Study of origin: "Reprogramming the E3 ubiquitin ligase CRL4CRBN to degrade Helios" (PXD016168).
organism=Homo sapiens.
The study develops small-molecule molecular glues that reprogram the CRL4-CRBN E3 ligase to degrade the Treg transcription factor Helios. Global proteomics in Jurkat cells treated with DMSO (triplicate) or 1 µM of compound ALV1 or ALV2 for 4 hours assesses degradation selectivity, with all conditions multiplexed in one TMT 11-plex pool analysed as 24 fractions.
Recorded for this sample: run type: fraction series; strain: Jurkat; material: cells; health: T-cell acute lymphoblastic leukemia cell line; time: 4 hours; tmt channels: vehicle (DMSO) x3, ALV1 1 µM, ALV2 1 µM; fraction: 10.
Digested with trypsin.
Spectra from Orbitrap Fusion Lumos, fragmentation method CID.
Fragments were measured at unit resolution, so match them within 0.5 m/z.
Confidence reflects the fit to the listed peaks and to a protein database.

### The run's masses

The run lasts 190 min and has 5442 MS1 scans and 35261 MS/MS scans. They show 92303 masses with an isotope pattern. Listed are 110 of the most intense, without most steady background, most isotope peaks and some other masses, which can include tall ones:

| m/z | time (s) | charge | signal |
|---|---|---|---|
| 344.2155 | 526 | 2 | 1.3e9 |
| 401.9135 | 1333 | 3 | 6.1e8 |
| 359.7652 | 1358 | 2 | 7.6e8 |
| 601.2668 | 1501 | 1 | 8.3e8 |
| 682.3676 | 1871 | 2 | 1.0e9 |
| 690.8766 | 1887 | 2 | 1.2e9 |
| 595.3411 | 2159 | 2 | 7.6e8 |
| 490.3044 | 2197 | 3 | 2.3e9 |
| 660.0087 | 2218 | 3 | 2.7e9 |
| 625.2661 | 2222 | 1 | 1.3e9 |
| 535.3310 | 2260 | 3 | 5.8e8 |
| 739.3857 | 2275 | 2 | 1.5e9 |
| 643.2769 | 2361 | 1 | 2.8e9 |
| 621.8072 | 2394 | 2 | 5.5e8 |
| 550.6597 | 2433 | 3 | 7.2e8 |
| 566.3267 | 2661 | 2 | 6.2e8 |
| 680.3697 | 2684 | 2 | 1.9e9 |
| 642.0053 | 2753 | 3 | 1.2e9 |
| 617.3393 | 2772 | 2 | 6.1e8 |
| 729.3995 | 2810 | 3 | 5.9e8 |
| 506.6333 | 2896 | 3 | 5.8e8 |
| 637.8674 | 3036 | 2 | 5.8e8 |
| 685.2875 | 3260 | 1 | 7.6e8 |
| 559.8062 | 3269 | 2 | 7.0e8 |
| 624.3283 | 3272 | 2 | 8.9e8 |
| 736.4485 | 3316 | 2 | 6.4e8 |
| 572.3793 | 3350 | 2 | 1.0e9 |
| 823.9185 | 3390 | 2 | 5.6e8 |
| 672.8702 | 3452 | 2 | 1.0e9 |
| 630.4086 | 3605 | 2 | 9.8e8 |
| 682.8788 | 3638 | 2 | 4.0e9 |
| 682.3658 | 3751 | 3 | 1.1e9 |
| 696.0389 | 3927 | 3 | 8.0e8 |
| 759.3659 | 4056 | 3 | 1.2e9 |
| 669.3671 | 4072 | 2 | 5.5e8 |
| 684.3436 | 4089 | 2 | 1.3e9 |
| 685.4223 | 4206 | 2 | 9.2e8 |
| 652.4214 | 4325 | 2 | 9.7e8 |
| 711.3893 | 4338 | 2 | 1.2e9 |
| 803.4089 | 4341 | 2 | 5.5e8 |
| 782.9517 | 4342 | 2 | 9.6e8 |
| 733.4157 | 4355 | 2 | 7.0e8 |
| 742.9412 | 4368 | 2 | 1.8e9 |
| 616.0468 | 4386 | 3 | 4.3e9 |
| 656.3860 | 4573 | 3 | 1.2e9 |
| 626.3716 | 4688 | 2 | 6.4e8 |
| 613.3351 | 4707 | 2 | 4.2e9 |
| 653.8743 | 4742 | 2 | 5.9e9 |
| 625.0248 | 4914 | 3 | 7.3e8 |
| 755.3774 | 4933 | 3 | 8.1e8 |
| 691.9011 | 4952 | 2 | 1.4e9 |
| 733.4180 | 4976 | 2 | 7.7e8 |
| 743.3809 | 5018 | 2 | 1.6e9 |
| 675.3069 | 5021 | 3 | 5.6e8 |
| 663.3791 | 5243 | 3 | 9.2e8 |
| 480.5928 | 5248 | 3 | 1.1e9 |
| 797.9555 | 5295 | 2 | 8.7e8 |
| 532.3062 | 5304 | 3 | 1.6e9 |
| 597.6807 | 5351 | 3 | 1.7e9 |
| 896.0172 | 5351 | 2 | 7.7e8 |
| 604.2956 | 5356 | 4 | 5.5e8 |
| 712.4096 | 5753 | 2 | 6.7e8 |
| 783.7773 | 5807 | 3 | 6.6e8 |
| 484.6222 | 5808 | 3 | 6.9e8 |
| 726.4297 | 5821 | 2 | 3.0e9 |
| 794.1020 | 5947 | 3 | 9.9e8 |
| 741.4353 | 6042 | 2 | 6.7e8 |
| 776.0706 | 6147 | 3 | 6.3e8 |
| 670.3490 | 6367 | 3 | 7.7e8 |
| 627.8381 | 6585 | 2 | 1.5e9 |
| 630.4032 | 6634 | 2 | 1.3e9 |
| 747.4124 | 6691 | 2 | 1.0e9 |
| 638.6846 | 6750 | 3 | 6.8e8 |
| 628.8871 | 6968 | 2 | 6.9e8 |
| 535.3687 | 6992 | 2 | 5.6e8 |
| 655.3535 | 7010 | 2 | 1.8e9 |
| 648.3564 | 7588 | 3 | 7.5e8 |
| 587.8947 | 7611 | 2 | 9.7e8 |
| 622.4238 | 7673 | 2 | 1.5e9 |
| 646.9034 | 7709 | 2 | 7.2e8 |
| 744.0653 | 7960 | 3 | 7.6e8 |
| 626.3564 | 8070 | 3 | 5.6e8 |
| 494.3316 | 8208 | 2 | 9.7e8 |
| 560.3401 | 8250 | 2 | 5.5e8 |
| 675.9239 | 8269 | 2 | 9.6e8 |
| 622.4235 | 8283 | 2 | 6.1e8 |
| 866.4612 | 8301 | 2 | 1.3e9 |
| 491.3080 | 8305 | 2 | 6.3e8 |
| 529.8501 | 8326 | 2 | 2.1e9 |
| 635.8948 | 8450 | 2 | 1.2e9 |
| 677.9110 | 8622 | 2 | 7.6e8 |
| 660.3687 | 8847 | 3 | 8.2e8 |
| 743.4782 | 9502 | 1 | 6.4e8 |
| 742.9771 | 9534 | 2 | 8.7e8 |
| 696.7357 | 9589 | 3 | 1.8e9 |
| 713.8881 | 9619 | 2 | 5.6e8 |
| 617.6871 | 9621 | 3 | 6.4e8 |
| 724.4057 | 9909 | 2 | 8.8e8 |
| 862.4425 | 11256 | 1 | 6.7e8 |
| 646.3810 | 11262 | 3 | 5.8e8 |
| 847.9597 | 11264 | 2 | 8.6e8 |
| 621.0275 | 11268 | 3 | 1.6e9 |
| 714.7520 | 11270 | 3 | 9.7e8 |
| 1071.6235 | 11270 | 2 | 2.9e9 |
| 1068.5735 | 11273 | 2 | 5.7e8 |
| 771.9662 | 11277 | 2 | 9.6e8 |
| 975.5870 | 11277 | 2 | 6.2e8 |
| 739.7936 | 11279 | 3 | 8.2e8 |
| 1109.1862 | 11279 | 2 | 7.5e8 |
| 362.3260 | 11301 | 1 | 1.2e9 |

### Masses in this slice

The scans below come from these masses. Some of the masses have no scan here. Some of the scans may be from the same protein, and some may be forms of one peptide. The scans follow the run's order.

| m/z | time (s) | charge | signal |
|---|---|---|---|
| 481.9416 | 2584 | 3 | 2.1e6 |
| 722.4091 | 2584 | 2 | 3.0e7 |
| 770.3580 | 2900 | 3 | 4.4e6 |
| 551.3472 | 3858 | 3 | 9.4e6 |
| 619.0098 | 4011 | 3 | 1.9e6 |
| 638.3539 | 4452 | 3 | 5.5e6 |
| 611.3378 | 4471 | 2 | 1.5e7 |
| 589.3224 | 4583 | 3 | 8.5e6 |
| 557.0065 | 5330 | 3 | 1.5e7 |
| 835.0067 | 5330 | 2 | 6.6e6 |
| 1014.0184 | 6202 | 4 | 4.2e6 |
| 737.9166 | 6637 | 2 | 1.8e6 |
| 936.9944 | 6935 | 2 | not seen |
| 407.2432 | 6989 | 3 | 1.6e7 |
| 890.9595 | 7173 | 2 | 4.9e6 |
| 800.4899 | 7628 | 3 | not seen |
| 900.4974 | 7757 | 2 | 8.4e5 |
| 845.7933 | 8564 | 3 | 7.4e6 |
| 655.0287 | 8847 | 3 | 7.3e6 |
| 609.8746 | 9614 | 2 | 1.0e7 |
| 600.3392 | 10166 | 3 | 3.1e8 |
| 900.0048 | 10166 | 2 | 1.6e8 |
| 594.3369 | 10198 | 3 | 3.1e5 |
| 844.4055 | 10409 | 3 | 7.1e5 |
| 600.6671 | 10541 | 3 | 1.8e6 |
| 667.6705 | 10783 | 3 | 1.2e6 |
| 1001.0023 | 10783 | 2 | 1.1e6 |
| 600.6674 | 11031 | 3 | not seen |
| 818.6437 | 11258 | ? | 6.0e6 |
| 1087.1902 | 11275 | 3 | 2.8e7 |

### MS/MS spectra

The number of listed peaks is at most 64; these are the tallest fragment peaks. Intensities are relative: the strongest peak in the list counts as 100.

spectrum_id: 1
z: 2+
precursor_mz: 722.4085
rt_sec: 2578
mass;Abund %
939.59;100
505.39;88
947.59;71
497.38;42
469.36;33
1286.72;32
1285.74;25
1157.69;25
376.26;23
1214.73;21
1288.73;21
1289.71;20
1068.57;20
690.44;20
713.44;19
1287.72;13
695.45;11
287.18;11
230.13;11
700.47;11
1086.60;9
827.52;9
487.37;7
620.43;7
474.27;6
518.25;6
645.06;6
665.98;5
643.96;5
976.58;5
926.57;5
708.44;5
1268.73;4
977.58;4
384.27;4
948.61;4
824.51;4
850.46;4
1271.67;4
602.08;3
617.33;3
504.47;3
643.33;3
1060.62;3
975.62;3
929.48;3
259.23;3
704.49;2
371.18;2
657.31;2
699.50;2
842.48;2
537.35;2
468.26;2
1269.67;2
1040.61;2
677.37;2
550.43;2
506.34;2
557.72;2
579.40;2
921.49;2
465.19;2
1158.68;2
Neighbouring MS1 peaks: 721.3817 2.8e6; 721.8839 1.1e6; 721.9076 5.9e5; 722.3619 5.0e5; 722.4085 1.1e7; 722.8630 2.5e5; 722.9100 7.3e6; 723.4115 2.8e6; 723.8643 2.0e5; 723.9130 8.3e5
Best hit: [TMT6plex]-GPLPETDEK[TMT6plex]
Match confidence: 0.98
Close rivals: n/a
Source protein: Protein FRA10AC1 (FRA10AC1, Q70Z53)
Identified fragments: b7 939.59, y2 505.39, y6 947.59, b3 497.38, a3 469.36, y8 1157.69, y1 376.26, b8 1068.57, prec-H2O 2+ 713.44, a5 695.45, b1 287.18, y2-H2O 487.37, y3 620.43, y6 2+ 474.27, b2 384.27, y6 M+1 948.61, b6 824.51, y5 850.46, y7 1060.62, y6-H2O 929.48, a1 259.23, y4-NH3 704.49, y2 M+1 506.34, y8 M+1 1158.68

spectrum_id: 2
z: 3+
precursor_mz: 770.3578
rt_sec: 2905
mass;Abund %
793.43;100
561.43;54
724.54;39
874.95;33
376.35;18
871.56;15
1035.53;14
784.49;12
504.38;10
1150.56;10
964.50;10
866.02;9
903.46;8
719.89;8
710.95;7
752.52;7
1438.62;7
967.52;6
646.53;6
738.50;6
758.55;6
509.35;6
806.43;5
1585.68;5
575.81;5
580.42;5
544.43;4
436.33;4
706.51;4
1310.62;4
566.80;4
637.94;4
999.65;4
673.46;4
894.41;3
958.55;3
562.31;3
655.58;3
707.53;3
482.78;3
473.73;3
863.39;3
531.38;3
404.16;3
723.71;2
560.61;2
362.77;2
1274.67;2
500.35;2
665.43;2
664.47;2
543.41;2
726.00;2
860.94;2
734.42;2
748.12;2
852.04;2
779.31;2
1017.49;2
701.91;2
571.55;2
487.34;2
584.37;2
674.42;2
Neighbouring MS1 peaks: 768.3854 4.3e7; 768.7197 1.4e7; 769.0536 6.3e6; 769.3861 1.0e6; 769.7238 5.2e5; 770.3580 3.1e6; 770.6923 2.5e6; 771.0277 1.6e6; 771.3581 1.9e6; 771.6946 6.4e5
Best hit: [TMT6plex]-ATEDC[Carbamidomethyl]GTADC[Carbamidomethyl]QFYGQK[TMT6plex]
Match confidence: 0.99
Close rivals: n/a
Source protein: Zinc finger protein castor homolog 1 (CASZ1, Q86V15)
Identified fragments: b12 2+ 793.43, y3 561.43, y4 724.54, b13 2+ 874.95, y1 376.35, y5 871.56, b8 1035.53, b12-H2O 2+ 784.49, y2 504.38, b9 1150.56, b7 964.50, b13-H2O 2+ 866.02, b14 2+ 903.46, b11 2+ 719.89, b11-H2O 2+ 710.95, y11 2+ 752.52, b11 1438.62, b15 2+ 967.52, b4 646.53, b8-H2O 2+ 509.35, b5 806.43, b12 1585.68, b9 2+ 575.81, y7 2+ 580.42, y3-NH3 544.43, y5 2+ 436.33, y4-H2O 706.51, b10 1310.62, b9-H2O 2+ 566.80, y8 2+ 637.94, y6 999.65, y9 2+ 673.46, b14-H2O 2+ 894.41, b15-H2O 2+ 958.55, y3 M+1 562.31, b6 863.39, b3 531.38, y4 2+ 362.77, y8 1274.67, y6 2+ 500.35, y9-H2O 2+ 664.47, y3-H2O 543.41

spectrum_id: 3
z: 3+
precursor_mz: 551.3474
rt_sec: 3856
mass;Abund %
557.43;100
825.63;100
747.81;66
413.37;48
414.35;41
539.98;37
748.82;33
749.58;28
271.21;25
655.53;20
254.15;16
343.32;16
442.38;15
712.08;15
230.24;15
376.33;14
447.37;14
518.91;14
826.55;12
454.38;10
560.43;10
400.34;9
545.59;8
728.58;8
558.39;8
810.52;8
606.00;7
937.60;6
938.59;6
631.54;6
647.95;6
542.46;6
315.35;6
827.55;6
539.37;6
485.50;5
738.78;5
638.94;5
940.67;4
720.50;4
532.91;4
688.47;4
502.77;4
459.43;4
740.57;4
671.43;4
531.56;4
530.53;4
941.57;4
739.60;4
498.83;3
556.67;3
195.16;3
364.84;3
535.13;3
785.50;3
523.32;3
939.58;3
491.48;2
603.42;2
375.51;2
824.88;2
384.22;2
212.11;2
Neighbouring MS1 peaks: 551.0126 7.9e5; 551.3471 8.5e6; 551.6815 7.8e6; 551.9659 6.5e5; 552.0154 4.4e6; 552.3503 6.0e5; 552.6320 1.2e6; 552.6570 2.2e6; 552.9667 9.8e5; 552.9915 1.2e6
Best hit: [TMT6plex]-LVDNRPPALAK[TMT6plex]
Match confidence: 0.99
Close rivals: n/a
Source protein: Transmembrane protein 131 (TMEM131, Q92545)
Identified fragments: b3 557.43, y6 825.63, y6 2+ 413.37, y10 2+ 655.53, b1 343.32, b2 442.38, y1 376.33, y2 447.37, y6 M+1 826.55, y3 560.43, prec-H2O 3+ 545.59, y5 728.58, b3 M+1 558.39, b5-NH3 810.52, y9 2+ 606.00, y4 631.54, y3-H2O 542.46, a1 315.35, b10 2+ 638.94, b4 671.43, y5 2+ 364.84, y7 2+ 491.48, b9 2+ 603.42

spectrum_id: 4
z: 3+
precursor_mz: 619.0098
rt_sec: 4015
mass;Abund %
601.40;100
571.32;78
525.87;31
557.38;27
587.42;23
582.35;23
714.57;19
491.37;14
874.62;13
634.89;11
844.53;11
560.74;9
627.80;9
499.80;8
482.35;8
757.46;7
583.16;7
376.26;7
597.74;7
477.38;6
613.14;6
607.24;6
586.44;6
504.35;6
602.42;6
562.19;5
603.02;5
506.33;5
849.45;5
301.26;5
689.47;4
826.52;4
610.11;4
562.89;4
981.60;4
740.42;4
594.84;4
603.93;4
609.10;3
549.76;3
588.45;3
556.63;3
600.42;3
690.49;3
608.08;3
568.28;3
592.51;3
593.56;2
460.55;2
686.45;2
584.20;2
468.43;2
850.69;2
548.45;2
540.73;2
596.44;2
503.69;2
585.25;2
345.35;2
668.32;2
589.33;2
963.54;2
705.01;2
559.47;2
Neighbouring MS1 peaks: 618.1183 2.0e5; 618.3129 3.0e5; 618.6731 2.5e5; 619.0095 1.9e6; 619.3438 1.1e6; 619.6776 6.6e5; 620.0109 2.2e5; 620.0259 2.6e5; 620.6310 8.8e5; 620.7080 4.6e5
Best hit: [TMT6plex]-IEDVASHC[Carbamidomethyl]LPQK[TMT6plex]
Match confidence: 0.99
Close rivals: n/a
Source protein: Chromodomain-helicase-DNA-binding protein 6 (CHD6, Q8TD26)
Identified fragments: y3 601.40, b8 2+ 571.32, b3 587.42, y4 714.57, b7 2+ 491.37, y5 874.62, y9 2+ 634.89, b6 844.53, b9 2+ 627.80, b5 757.46, y1 376.26, y2 504.35, y3 M+1 602.42, y6 2+ 506.33, y3 2+ 301.26, b6-H2O 826.52, b7 981.60, b3 M+1 588.45, b4 686.45

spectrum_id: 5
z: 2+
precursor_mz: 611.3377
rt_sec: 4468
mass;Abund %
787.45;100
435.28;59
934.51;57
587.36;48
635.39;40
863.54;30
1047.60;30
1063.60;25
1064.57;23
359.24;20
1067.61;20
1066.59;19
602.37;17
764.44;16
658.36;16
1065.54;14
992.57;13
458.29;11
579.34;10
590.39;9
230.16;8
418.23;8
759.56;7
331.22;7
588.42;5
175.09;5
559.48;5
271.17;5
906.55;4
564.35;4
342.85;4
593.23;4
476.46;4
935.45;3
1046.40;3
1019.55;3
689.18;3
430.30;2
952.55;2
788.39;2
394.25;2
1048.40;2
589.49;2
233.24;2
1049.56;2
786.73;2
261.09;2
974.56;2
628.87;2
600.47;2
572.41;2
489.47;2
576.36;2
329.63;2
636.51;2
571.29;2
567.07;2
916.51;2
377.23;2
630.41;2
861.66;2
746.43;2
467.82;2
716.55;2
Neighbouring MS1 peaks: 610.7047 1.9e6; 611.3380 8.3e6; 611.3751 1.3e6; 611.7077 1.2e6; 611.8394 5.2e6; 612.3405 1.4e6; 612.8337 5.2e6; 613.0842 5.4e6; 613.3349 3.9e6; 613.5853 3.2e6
Best hit: [TMT6plex]-EVEAEFLR
Match confidence: 0.99
Close rivals: n/a
Source protein: Inositol 1,4,5-triphosphate receptor associated 2 (IRAG2, Q12912)
Identified fragments: b5 787.45, y3 435.28, b6 934.51, b3 587.36, y5 635.39, y7 863.54, b7 1047.60, b1 359.24, prec-H2O 2+ 602.37, y6 764.44, b4 658.36, b2 458.29, y3-NH3 418.23, a1 331.22, b3 M+1 588.42, y1 175.09, a3 559.48, y2-NH3 271.17, a6 906.55, y4 564.35, b6 M+1 935.45, a7 1019.55, a2 430.30, b5 M+1 788.39, y5 M+1 636.51, b6-H2O 916.51, y6-H2O 746.43

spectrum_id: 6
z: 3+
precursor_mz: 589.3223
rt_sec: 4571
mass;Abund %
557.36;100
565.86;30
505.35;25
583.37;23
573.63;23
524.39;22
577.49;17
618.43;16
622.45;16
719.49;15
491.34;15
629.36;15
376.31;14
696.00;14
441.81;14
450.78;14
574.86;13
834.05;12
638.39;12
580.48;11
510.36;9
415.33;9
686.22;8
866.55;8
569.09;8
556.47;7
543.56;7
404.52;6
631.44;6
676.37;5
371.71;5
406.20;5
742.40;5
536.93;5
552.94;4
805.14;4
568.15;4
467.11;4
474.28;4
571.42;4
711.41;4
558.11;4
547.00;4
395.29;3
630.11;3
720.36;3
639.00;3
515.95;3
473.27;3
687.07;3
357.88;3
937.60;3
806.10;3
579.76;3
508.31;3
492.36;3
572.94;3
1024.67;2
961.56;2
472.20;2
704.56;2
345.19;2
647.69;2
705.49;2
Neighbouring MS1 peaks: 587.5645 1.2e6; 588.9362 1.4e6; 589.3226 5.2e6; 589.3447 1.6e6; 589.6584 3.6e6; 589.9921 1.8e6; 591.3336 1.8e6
Best hit: [TMT6plex]-DYPHSAFTLEK[TMT6plex]
Match confidence: 0.99
Close rivals: n/a
Source protein: NGFI-A-binding protein 1 (NAB1, Q13506)
Identified fragments: b8-H2O 2+ 565.86, y2 505.35, prec-H2O 3+ 583.37, b7 2+ 524.39, y3 618.43, b9-H2O 2+ 622.45, y4 719.49, y1 376.31, b10 2+ 696.00, b6-H2O 2+ 441.81, b6 2+ 450.78, b5 2+ 415.33, y5 866.55, b9 2+ 631.44, b4 742.40, y10 2+ 711.41, y4 M+1 720.36, y6 937.60, b2 508.31, y7 1024.67, b1 345.19

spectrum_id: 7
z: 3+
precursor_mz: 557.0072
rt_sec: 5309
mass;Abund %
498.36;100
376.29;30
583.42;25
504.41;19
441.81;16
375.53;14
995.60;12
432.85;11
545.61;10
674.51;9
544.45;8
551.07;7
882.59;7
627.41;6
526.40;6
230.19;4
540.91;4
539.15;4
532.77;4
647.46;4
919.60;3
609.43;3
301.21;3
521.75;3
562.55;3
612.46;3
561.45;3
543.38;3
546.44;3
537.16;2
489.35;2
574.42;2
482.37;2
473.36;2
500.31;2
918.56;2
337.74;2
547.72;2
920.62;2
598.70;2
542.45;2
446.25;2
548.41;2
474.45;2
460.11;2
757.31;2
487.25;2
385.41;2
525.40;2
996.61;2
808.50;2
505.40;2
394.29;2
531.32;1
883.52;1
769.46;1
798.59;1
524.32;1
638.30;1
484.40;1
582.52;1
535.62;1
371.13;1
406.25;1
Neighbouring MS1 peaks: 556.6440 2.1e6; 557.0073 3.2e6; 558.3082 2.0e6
Best hit: [TMT6plex]-APQTPSALLGQK[TMT6plex]
Match confidence: 0.99
Close rivals: n/a
Source protein: DNA-binding protein RFX7 (RFX7, Q2KHR2)
Identified fragments: a3 or b8 2+ 498.36, y1 376.29, b10 2+ 583.42, y2 504.41, b7 2+ 441.81, b8 995.60, b7-H2O 2+ 432.85, y4 674.51, y3-NH3 544.45, b7 882.59, b4 627.41, b3 526.40, b11 2+ 647.46, b4-H2O 609.43, b1 301.21, y3 561.45, y3-H2O 543.38, b8-H2O 2+ 489.35, b10-H2O 2+ 574.42, y7 2+ 473.36, y4 2+ 337.74, b8 M+1 996.61, y2 M+1 505.40, b7 M+1 883.52

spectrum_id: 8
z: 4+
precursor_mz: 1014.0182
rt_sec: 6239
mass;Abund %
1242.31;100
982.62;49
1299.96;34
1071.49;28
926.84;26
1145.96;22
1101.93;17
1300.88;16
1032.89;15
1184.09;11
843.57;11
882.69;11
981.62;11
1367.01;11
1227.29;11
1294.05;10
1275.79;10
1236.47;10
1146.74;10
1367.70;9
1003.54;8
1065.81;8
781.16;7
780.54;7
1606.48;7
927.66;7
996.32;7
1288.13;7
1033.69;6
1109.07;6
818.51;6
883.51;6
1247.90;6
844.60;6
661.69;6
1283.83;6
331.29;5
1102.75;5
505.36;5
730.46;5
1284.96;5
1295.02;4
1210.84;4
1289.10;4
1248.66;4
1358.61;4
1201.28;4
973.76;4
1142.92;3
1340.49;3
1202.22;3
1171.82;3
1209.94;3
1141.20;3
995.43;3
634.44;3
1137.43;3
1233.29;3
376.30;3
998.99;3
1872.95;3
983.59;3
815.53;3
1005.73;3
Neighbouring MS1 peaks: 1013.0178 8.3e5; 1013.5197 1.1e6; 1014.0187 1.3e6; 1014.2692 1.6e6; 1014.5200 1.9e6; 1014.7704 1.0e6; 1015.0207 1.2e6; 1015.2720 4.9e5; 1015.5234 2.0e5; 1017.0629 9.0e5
Best hit: [TMT6plex]-TPNSTLPPAGRPSEEPEPDYEAIQTLNREEEK[TMT6plex]
Match confidence: 0.99
Close rivals: n/a
Source protein: Phosphoprotein associated with glycosphingolipid-enriched microdomains 1 (PAG1, Q9NWQ8)
Identified fragments: y23 3+ 982.62, y13 2+ 926.84, y17 2+ 1145.96, b19 2+ 1101.93, b6 843.57, b15 2+ 882.69, y21 2+ 1367.01, y11 2+ 780.54, b6 M+1 844.60, b1 331.29, y2 505.36, b5 730.46, b17 2+ 995.43, y3 634.44, y1 376.30, a6 815.53

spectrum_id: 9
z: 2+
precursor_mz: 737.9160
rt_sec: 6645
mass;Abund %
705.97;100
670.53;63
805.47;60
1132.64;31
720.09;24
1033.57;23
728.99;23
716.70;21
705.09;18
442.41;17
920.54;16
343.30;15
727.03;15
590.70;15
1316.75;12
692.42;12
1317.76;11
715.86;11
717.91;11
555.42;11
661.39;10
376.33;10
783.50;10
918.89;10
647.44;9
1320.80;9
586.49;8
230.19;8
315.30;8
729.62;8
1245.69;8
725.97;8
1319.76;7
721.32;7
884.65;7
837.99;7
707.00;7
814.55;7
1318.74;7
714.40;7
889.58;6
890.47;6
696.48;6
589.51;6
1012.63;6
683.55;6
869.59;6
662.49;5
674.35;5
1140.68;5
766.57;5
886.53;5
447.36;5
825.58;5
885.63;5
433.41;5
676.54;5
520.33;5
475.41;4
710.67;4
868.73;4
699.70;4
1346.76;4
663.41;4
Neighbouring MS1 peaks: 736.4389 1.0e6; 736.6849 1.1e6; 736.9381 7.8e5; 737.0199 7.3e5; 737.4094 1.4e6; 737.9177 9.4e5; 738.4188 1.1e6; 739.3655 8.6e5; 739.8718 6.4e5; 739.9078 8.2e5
Best hit: [TMT6plex]-LVLDLTQQC[Carbamidomethyl]R
Match confidence: 0.99
Close rivals: n/a
Source protein: Thioredoxin domain-containing protein 16 (TXNDC16, Q9P2K2)
Identified fragments: b4 670.53, y6 805.47, y9 1132.64, y8 1033.57, prec-H2O 2+ 728.99, b2 442.41, y7 920.54, b1 343.30, y5 692.42, b3 555.42, b5 783.50, a1 315.30, b6 884.65, b7 1012.63, y5-H2O 674.35, b8 1140.68, b5-NH3 766.57, b6 M+1 885.63

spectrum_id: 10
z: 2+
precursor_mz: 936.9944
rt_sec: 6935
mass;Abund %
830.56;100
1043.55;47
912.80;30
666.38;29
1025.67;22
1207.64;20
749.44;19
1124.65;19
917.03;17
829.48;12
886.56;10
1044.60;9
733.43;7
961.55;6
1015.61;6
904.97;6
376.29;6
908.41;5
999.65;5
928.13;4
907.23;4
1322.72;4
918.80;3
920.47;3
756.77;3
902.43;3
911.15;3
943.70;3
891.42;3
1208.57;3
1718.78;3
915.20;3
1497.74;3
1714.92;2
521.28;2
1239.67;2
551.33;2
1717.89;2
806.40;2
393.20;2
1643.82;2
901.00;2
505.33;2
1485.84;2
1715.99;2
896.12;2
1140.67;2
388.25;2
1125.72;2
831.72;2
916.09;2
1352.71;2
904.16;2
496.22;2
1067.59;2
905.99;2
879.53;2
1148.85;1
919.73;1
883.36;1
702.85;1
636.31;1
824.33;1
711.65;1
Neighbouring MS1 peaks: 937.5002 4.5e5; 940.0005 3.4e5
Best hit: [TMT6plex]-SAYDYTIPPMEK[TMT6plex]
Match confidence: 0.99
Close rivals: n/a
Source protein: Deoxyuridine 5'-triphosphate nucleotidohydrolase, mitochondrial (DUT, P33316)
Identified fragments: y5 830.56, b7 1043.55, b4 666.38, b7-H2O 1025.67, y8 1207.64, b5 829.48, y7 1044.60, y4 733.43, a7 1015.61, y1 376.29, prec-H2O 2+ 928.13, y9 1322.72, a6 902.43, y6 943.70, y8 M+1 1208.57, b11 1497.74, b3 551.33, y2 505.33, b8 1140.67, b2 388.25, y5 M+1 831.72

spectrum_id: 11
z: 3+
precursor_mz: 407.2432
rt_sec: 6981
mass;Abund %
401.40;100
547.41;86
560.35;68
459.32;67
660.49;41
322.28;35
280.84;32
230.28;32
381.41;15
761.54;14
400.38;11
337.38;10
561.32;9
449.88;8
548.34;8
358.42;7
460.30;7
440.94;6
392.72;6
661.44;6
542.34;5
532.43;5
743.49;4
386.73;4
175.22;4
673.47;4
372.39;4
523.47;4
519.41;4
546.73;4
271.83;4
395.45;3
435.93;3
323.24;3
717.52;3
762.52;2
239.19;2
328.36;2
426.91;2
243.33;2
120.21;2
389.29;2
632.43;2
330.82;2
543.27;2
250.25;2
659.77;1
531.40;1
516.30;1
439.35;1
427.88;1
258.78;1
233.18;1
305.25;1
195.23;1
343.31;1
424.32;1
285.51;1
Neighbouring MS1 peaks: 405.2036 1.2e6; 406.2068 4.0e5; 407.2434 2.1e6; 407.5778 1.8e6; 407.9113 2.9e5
Best hit: [TMT6plex]-LGFLTHFR
Match confidence: 0.99
Close rivals: n/a
Source protein: NLR family CARD domain-containing protein 3 (NLRC3, Q7RTR2)
Identified fragments: prec-H2O 3+ 401.40, b3 547.41, y4 560.35, y3 459.32, b4 660.49, y2 322.28, y4 2+ 280.84, y3 2+ 230.28, b5 2+ 381.41, b5 761.54, b2 400.38, y5 2+ 337.38, y4 M+1 561.32, b6 2+ 449.88, b3 M+1 548.34, y3 M+1 460.30, b4 M+1 661.44, y4-H2O 542.34, b5-H2O 743.49, y1 175.22, y5 673.47, b7 2+ 523.47, a3 519.41, b5 M+1 762.52, Imm-F 120.21, y4-H2O M+1 543.27

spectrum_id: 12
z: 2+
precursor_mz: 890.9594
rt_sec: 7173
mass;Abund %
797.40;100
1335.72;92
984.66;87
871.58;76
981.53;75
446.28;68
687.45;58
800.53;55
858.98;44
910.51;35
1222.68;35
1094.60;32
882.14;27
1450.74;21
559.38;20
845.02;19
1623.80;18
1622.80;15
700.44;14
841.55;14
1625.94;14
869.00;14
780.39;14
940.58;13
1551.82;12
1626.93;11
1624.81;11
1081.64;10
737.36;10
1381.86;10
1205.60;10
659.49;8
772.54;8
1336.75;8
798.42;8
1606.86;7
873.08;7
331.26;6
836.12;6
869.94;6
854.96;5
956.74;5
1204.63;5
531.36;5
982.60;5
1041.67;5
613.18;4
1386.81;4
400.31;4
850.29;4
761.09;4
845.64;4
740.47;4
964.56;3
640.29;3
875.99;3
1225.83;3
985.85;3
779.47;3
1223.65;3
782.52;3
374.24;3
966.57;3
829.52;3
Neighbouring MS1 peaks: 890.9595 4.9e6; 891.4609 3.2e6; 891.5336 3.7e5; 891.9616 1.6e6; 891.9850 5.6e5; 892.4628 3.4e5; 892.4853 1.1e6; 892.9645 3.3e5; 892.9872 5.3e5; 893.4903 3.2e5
Best hit: no confident match

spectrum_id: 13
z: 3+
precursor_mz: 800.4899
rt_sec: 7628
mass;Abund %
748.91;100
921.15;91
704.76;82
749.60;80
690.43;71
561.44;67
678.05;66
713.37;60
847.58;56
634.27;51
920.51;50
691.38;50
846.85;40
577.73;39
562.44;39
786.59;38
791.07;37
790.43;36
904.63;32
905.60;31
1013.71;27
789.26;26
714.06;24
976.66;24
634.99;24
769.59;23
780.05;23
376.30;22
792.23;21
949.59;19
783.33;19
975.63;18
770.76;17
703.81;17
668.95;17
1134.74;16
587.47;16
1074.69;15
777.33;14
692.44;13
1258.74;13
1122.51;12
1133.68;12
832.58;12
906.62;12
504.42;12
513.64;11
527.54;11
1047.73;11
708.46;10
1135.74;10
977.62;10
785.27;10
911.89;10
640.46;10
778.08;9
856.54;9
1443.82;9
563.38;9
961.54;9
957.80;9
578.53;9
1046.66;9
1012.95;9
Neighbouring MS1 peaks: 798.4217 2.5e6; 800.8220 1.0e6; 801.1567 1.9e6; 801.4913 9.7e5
Best hit: [TMT6plex]-K[TMT6plex]PIVEQLSAATIEGQK[TMT6plex]
Match confidence: 0.99
Close rivals: n/a
Source protein: DNA-binding protein RFX7 (RFX7, Q2KHR2)
Identified fragments: b10 2+ 748.91, y4 690.43, y3 561.44, b9 2+ 713.37, b7 2+ 634.27, b13 2+ 920.51, b6 2+ 577.73, y6 904.63, a3 769.59, y1 376.30, y7 975.63, b1 587.47, y9 1133.68, y2 504.42, b5 2+ 513.64, y8 1046.66, b15 2+ 1012.95

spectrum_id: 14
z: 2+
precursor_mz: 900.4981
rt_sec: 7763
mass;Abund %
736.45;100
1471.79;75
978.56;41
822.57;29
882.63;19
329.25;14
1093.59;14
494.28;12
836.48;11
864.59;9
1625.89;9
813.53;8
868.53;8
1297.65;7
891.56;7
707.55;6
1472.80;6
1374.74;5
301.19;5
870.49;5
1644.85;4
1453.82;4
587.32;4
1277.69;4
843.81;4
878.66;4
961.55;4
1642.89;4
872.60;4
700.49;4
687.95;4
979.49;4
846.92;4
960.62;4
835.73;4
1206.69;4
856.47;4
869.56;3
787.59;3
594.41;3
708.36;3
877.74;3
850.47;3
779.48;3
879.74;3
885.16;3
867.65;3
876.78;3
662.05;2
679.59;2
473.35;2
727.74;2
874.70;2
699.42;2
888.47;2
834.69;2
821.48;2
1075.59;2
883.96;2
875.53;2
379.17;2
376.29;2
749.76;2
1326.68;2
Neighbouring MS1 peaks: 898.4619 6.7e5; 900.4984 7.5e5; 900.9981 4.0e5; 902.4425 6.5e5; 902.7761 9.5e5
Best hit: [TMT6plex]-VPPAIN[Deamidated]QFTQALDR
Match confidence: 0.98
Close rivals: n/a
Source protein: Large ribosomal subunit protein eL8 (RPL7A, P62424)
Identified fragments: y13 2+ 736.45, y13 1471.79, y8 978.56, b6 822.57, b1 329.25, y9 1093.59, b13 1625.89, prec-H2O 2+ 891.56, b5 707.55, y13 M+1 1472.80, y12 1374.74, a1 301.19, y13-H2O 1453.82, y11 1277.69, y8-NH3 961.55, y12 2+ 687.95, y8 M+1 979.49, y8-H2O 960.62, y10 1206.69, b4 594.41, b5 M+1 708.36, y7 850.47, a5 679.59, y9-H2O 1075.59, b10 1326.68

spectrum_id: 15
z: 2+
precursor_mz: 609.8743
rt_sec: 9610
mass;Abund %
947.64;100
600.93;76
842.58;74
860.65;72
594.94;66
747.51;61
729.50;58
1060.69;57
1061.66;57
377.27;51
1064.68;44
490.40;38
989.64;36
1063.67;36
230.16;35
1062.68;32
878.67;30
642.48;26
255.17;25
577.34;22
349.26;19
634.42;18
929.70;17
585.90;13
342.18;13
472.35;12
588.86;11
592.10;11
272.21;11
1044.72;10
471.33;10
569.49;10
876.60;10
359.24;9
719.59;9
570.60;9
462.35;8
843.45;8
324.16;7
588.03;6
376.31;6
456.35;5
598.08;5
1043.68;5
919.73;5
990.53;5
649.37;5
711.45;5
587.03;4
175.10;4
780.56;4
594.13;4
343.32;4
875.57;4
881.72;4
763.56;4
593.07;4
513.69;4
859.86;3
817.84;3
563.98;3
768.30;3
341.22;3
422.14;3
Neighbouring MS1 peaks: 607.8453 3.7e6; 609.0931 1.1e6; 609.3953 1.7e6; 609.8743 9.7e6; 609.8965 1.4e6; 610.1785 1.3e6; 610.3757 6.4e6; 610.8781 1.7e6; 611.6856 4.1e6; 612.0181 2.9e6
Best hit: [TMT6plex]-FLSGLLSPR
Match confidence: 0.99
Close rivals: n/a
Source protein: NLR family CARD domain-containing protein 3 (NLRC3, Q7RTR2)
Identified fragments: b7 947.64, prec-H2O 2+ 600.93, y8 842.58, b6 860.65, b5 747.51, y7 729.50, b1 377.27, b2 490.40, y6 642.48, y2-NH3 255.17, b3 577.34, a1 349.26, b4 634.42, b7-H2O 929.70, y3-NH3 342.18, y4 or b2-H2O 472.35, y2 272.21, b8 1044.72, y3 359.24, a2 462.35, y8 M+1 843.45, a7 919.73, y7-H2O 711.45, y1 175.10, y3-H2O 341.22

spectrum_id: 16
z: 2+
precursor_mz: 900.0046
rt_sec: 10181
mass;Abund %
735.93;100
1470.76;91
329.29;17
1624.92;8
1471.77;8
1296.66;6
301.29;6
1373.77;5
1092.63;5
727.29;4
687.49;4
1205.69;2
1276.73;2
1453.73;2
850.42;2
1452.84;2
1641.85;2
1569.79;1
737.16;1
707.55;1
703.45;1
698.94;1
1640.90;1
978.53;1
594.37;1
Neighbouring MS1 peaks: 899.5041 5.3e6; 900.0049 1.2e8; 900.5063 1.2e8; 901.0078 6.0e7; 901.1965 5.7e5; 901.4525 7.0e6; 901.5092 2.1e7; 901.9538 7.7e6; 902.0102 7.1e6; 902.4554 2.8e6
Against scan 14, the neutral mass is about 0.99 Da lighter. The peaks in common include that scan's b1, b4, b5, y8 and y12 2+.
Best hit: [TMT6plex]-VPPAINQFTQALDR
Match confidence: 0.99
Close rivals: n/a
Source protein: Large ribosomal subunit protein eL8 (RPL7A, P62424)
Identified fragments: y13 2+ 735.93, y13 1470.76, b1 329.29, b13 1624.92, y13 M+1 1471.77, a1 301.29, y12 1373.77, y9 1092.63, y12 2+ 687.49, y10 1205.69, y11 1276.73, y13-NH3 1453.73, y13-H2O 1452.84, b5 707.55, y6 703.45, y8 978.53, b4 594.37

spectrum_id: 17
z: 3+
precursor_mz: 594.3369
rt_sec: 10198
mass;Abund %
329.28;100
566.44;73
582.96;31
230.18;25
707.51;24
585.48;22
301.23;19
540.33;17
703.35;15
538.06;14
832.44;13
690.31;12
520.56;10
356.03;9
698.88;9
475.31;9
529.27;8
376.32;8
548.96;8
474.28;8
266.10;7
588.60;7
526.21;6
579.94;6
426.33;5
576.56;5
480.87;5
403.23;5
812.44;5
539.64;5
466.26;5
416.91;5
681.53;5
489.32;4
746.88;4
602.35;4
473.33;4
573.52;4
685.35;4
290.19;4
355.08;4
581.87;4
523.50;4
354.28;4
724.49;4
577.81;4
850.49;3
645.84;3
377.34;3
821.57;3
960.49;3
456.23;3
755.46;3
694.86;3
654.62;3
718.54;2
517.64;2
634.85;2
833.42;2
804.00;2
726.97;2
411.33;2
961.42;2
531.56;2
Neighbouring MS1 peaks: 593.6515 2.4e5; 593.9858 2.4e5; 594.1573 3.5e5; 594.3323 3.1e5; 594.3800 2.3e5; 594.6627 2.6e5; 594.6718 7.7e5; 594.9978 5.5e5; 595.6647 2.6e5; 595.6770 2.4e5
Best hit: no confident match

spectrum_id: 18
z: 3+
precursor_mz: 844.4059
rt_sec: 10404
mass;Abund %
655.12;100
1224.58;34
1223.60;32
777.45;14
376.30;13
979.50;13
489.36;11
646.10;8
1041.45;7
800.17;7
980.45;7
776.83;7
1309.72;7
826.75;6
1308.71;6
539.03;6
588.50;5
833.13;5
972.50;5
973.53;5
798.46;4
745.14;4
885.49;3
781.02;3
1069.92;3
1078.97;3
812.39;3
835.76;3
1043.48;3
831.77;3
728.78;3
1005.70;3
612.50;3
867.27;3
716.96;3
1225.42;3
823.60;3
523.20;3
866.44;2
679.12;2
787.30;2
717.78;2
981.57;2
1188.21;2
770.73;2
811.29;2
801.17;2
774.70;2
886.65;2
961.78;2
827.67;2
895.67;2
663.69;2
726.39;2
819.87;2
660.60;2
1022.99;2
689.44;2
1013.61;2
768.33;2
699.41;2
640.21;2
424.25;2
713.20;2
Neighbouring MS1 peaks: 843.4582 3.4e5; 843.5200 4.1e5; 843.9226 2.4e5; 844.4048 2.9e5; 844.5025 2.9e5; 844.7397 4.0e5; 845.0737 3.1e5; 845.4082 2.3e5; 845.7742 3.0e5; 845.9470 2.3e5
Best hit: [TMT6plex]-MC[Carbamidomethyl]TEDLPFPPAASC[Carbamidomethyl]DSFK[TMT6plex]
Match confidence: 0.99
Close rivals: n/a
Source protein: Phosphatidylserine decarboxylase proenzyme, mitochondrial (PISD, Q9UG56)
Identified fragments: y10 2+ 655.12, b8 1223.60, y1 376.30, b6 979.50, y10-H2O 2+ 646.10, b6 M+1 980.45, y10 1308.71, y6 972.50, y5 885.49, y7 1043.48, b5 866.44, y5 M+1 886.65

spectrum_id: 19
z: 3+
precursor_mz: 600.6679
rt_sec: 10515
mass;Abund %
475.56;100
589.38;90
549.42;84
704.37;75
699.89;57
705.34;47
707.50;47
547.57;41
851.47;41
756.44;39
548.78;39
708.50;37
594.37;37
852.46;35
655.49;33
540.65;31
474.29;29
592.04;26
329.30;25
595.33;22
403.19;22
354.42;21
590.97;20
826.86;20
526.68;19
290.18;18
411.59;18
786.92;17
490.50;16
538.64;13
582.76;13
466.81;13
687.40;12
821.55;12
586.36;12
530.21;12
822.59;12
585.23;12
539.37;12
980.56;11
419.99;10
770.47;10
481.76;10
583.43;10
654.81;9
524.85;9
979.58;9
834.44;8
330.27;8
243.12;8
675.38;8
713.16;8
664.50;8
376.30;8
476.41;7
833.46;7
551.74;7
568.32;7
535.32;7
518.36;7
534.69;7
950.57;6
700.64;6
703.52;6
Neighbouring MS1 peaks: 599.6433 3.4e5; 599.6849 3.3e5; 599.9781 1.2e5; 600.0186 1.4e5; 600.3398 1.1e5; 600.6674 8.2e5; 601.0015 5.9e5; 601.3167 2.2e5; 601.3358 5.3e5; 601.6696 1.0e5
The same neutral mass as scan 14, in a different charge state, but 46 min later. A modification may sit on another residue here, which would move the fragments between the two sites. The peaks in common include that scan's b1, b4 and b5.
Best hit: [TMT6plex]-VPPAINQFTQ[Deamidated]ALDR
Match confidence: 0.90
Close rivals: n/a
Source protein: Large ribosomal subunit protein eL8 (RPL7A, P62424)
Identified fragments: b7 2+ 475.56, y6 704.37, b5 707.50, y9 2+ 547.57, y7 851.47, b4 594.37, y4 474.29, b1 329.30, y3 403.19, y2 290.18, y8 2+ 490.50, y6-NH3 687.40, b6 821.55, y8 979.58, y7-NH3 834.44, y7-H2O 833.46

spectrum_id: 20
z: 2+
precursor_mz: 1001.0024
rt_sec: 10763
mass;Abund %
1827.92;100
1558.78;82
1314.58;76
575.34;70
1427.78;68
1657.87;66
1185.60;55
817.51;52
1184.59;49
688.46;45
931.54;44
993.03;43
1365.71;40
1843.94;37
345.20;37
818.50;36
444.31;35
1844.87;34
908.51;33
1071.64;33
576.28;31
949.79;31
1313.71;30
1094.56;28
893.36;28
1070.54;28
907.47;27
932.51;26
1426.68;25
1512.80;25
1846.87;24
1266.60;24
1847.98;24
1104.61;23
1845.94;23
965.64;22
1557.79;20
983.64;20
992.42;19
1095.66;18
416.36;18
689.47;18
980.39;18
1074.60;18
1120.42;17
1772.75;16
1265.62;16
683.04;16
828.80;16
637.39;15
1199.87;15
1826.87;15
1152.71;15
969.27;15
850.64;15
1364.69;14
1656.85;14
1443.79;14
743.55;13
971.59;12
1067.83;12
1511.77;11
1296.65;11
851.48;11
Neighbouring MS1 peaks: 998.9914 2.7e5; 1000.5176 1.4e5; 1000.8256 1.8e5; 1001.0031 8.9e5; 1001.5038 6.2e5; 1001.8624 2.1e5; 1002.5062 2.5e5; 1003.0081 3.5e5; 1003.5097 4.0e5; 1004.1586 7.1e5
Best hit: [TMT6plex]-DVMLENYGNVFSLDR
Match confidence: 0.99
Close rivals: n/a
Source protein: Zinc finger protein 3 (ZNF3, P17036)
Identified fragments: b3 575.34, b5 817.51, y10 1184.59, b4 688.46, b6 931.54, b1 345.20, b2 444.31, b3 M+1 576.28, y11 1313.71, b7 1094.56, y9 1070.54, y8 907.47, b6 M+1 932.51, y12 1426.68, y13 1557.79, b7 M+1 1095.66, a2 416.36, b4 M+1 689.47, b9 1265.62, y5 637.39, b14 1826.87, y7 850.64, b10 1364.69, y14 1656.85, b11 1511.77, y11-NH3 1296.65

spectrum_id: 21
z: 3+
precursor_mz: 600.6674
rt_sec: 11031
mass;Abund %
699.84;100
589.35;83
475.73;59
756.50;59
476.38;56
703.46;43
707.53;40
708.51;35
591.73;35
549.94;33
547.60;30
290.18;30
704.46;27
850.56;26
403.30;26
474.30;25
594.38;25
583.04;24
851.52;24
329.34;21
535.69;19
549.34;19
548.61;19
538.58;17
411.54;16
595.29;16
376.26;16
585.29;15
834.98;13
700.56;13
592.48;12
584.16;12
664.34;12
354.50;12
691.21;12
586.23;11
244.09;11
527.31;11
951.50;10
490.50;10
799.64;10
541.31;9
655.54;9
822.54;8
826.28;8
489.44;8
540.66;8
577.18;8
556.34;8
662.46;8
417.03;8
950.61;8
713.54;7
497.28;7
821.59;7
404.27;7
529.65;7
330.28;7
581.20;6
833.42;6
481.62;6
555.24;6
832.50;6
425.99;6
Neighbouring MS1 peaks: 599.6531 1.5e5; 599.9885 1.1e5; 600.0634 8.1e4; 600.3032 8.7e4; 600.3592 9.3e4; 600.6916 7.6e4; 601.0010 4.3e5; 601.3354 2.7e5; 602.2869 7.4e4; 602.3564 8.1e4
Same neutral mass as scan 14, at another charge, but 54 min later. The peaks in common include that scan's b1, b4, b5, b6 and y7.
Best hit: [TMT6plex]-VPPAIN[Deamidated]QFTQALDR
Match confidence: 0.75
Close rivals: [TMT6plex]-VPPAINQ[Deamidated]FTQALDR (0.20)
Source protein: Large ribosomal subunit protein eL8 (RPL7A, P62424)
Identified fragments (best match): b11 2+ 699.84, b7 2+ 475.73, y6 703.46, b5 707.53, y9 2+ 547.60, y2 290.18, y7 850.56, y3 403.30, y4 474.30, b4 594.38, b1 329.34, b8 2+ 549.34, b6 822.54, b7 950.61, y3 M+1 404.27, y7-H2O 832.50, y7 2+ 425.99

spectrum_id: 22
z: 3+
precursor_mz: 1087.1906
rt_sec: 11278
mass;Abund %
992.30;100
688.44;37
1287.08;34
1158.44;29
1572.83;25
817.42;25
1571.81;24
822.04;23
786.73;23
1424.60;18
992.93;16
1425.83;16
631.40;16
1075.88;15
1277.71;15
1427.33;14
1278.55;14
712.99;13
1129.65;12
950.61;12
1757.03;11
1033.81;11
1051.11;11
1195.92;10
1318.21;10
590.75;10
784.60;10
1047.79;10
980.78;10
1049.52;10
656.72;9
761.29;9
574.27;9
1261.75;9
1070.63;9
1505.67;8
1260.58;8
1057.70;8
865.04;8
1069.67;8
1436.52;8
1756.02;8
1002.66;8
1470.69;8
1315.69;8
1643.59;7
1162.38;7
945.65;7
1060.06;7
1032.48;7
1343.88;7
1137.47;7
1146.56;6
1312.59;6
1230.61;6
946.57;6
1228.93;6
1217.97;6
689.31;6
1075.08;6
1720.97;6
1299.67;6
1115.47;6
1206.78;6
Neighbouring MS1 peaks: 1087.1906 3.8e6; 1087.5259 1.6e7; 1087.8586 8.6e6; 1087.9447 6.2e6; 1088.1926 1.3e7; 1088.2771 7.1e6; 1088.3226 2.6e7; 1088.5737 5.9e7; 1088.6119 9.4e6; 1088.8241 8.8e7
Best hit: [TMT6plex]-EEATTFSNAMLFALNIMNSQEGGPSSQR
Match confidence: 0.90
Close rivals: n/a
Source protein: Ena/VASP-like protein (EVL, Q9UI08)
Identified fragments: b16 2+ 992.30, y7 688.44, b21 2+ 1287.08, b19 2+ 1158.44, b12 M+1 1572.83, y8 817.42, b12 1571.81, b13 2+ 822.04, b11 1424.60, y6 631.40, y20 2+ 1075.88, y12 1277.71, y12 M+1 1278.55, b11 2+ 712.99, y5 574.27, y12-NH3 1260.58, b17 2+ 1057.70, b14 1756.02, y9 945.65, y10 1032.48, b23 2+ 1343.88, y11 1146.56, y7 M+1 689.31

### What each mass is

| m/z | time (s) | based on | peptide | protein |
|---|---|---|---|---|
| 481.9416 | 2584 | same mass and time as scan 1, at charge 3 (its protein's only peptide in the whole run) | [TMT6plex]-GPLPETDEK[TMT6plex] | FRA10AC1 (rests on one peptide) |
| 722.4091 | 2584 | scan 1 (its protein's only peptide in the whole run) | [TMT6plex]-GPLPETDEK[TMT6plex] | FRA10AC1 (rests on one peptide) |
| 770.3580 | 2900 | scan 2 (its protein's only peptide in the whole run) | [TMT6plex]-ATEDC[Carbamidomethyl]GTADC[Carbamidomethyl]QFYGQK[TMT6plex] | CASZ1 (rests on one peptide) |
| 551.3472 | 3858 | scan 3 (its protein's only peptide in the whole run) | [TMT6plex]-LVDNRPPALAK[TMT6plex] | TMEM131 (rests on one peptide) |
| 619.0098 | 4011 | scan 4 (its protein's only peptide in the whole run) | [TMT6plex]-IEDVASHC[Carbamidomethyl]LPQK[TMT6plex] | CHD6 (rests on one peptide) |
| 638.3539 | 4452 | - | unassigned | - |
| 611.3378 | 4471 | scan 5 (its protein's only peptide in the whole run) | [TMT6plex]-EVEAEFLR | IRAG2 (rests on one peptide) |
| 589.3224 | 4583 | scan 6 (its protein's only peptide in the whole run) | [TMT6plex]-DYPHSAFTLEK[TMT6plex] | NAB1 (rests on one peptide) |
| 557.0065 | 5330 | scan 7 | [TMT6plex]-APQTPSALLGQK[TMT6plex] | RFX7 |
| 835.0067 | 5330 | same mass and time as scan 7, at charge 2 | [TMT6plex]-APQTPSALLGQK[TMT6plex] | RFX7 |
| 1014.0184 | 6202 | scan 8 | [TMT6plex]-TPNSTLPPAGRPSEEPEPDYEAIQTLNREEEK[TMT6plex] | PAG1 |
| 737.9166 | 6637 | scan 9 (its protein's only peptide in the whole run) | [TMT6plex]-LVLDLTQQC[Carbamidomethyl]R | TXNDC16 (rests on one peptide) |
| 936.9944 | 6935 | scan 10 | [TMT6plex]-SAYDYTIPPMEK[TMT6plex] | DUT |
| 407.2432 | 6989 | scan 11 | [TMT6plex]-LGFLTHFR | NLRC3 |
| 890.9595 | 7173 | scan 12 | unassigned | - |
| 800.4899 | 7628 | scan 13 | [TMT6plex]-K[TMT6plex]PIVEQLSAATIEGQK[TMT6plex] | RFX7 |
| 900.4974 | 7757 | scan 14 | [TMT6plex]-VPPAIN[Deamidated]QFTQALDR | RPL7A |
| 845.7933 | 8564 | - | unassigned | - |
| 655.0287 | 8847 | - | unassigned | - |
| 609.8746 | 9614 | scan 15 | [TMT6plex]-FLSGLLSPR | NLRC3 |
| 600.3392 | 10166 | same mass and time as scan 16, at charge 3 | [TMT6plex]-VPPAINQFTQALDR | RPL7A |
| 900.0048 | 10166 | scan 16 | [TMT6plex]-VPPAINQFTQALDR | RPL7A |
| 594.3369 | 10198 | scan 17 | unassigned | - |
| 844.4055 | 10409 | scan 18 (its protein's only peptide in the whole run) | [TMT6plex]-MC[Carbamidomethyl]TEDLPFPPAASC[Carbamidomethyl]DSFK[TMT6plex] | PISD (rests on one peptide) |
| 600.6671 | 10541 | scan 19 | [TMT6plex]-VPPAINQFTQ[Deamidated]ALDR | RPL7A |
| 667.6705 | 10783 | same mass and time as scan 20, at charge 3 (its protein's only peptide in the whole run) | [TMT6plex]-DVMLENYGNVFSLDR | ZNF3 (rests on one peptide) |
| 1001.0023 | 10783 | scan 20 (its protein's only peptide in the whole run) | [TMT6plex]-DVMLENYGNVFSLDR | ZNF3 (rests on one peptide) |
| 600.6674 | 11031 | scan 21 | [TMT6plex]-VPPAIN[Deamidated]QFTQALDR (site uncertain) | RPL7A |
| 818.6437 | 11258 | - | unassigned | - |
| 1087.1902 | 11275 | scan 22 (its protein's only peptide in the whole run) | [TMT6plex]-EEATTFSNAMLFALNIMNSQEGGPSSQR | EVL (rests on one peptide) |

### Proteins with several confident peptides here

- Scans 7 and 13: 2 peptides of DNA-binding protein RFX7 (RFX7, Q2KHR2). These scans cover residues 561-572 and 674-689 of its 1460 residues.
- Scans 11 and 15: 2 peptides of NLR family CARD domain-containing protein 3 (NLRC3, Q7RTR2). These scans cover residues 489-496 and 516-524 of its 1065 residues.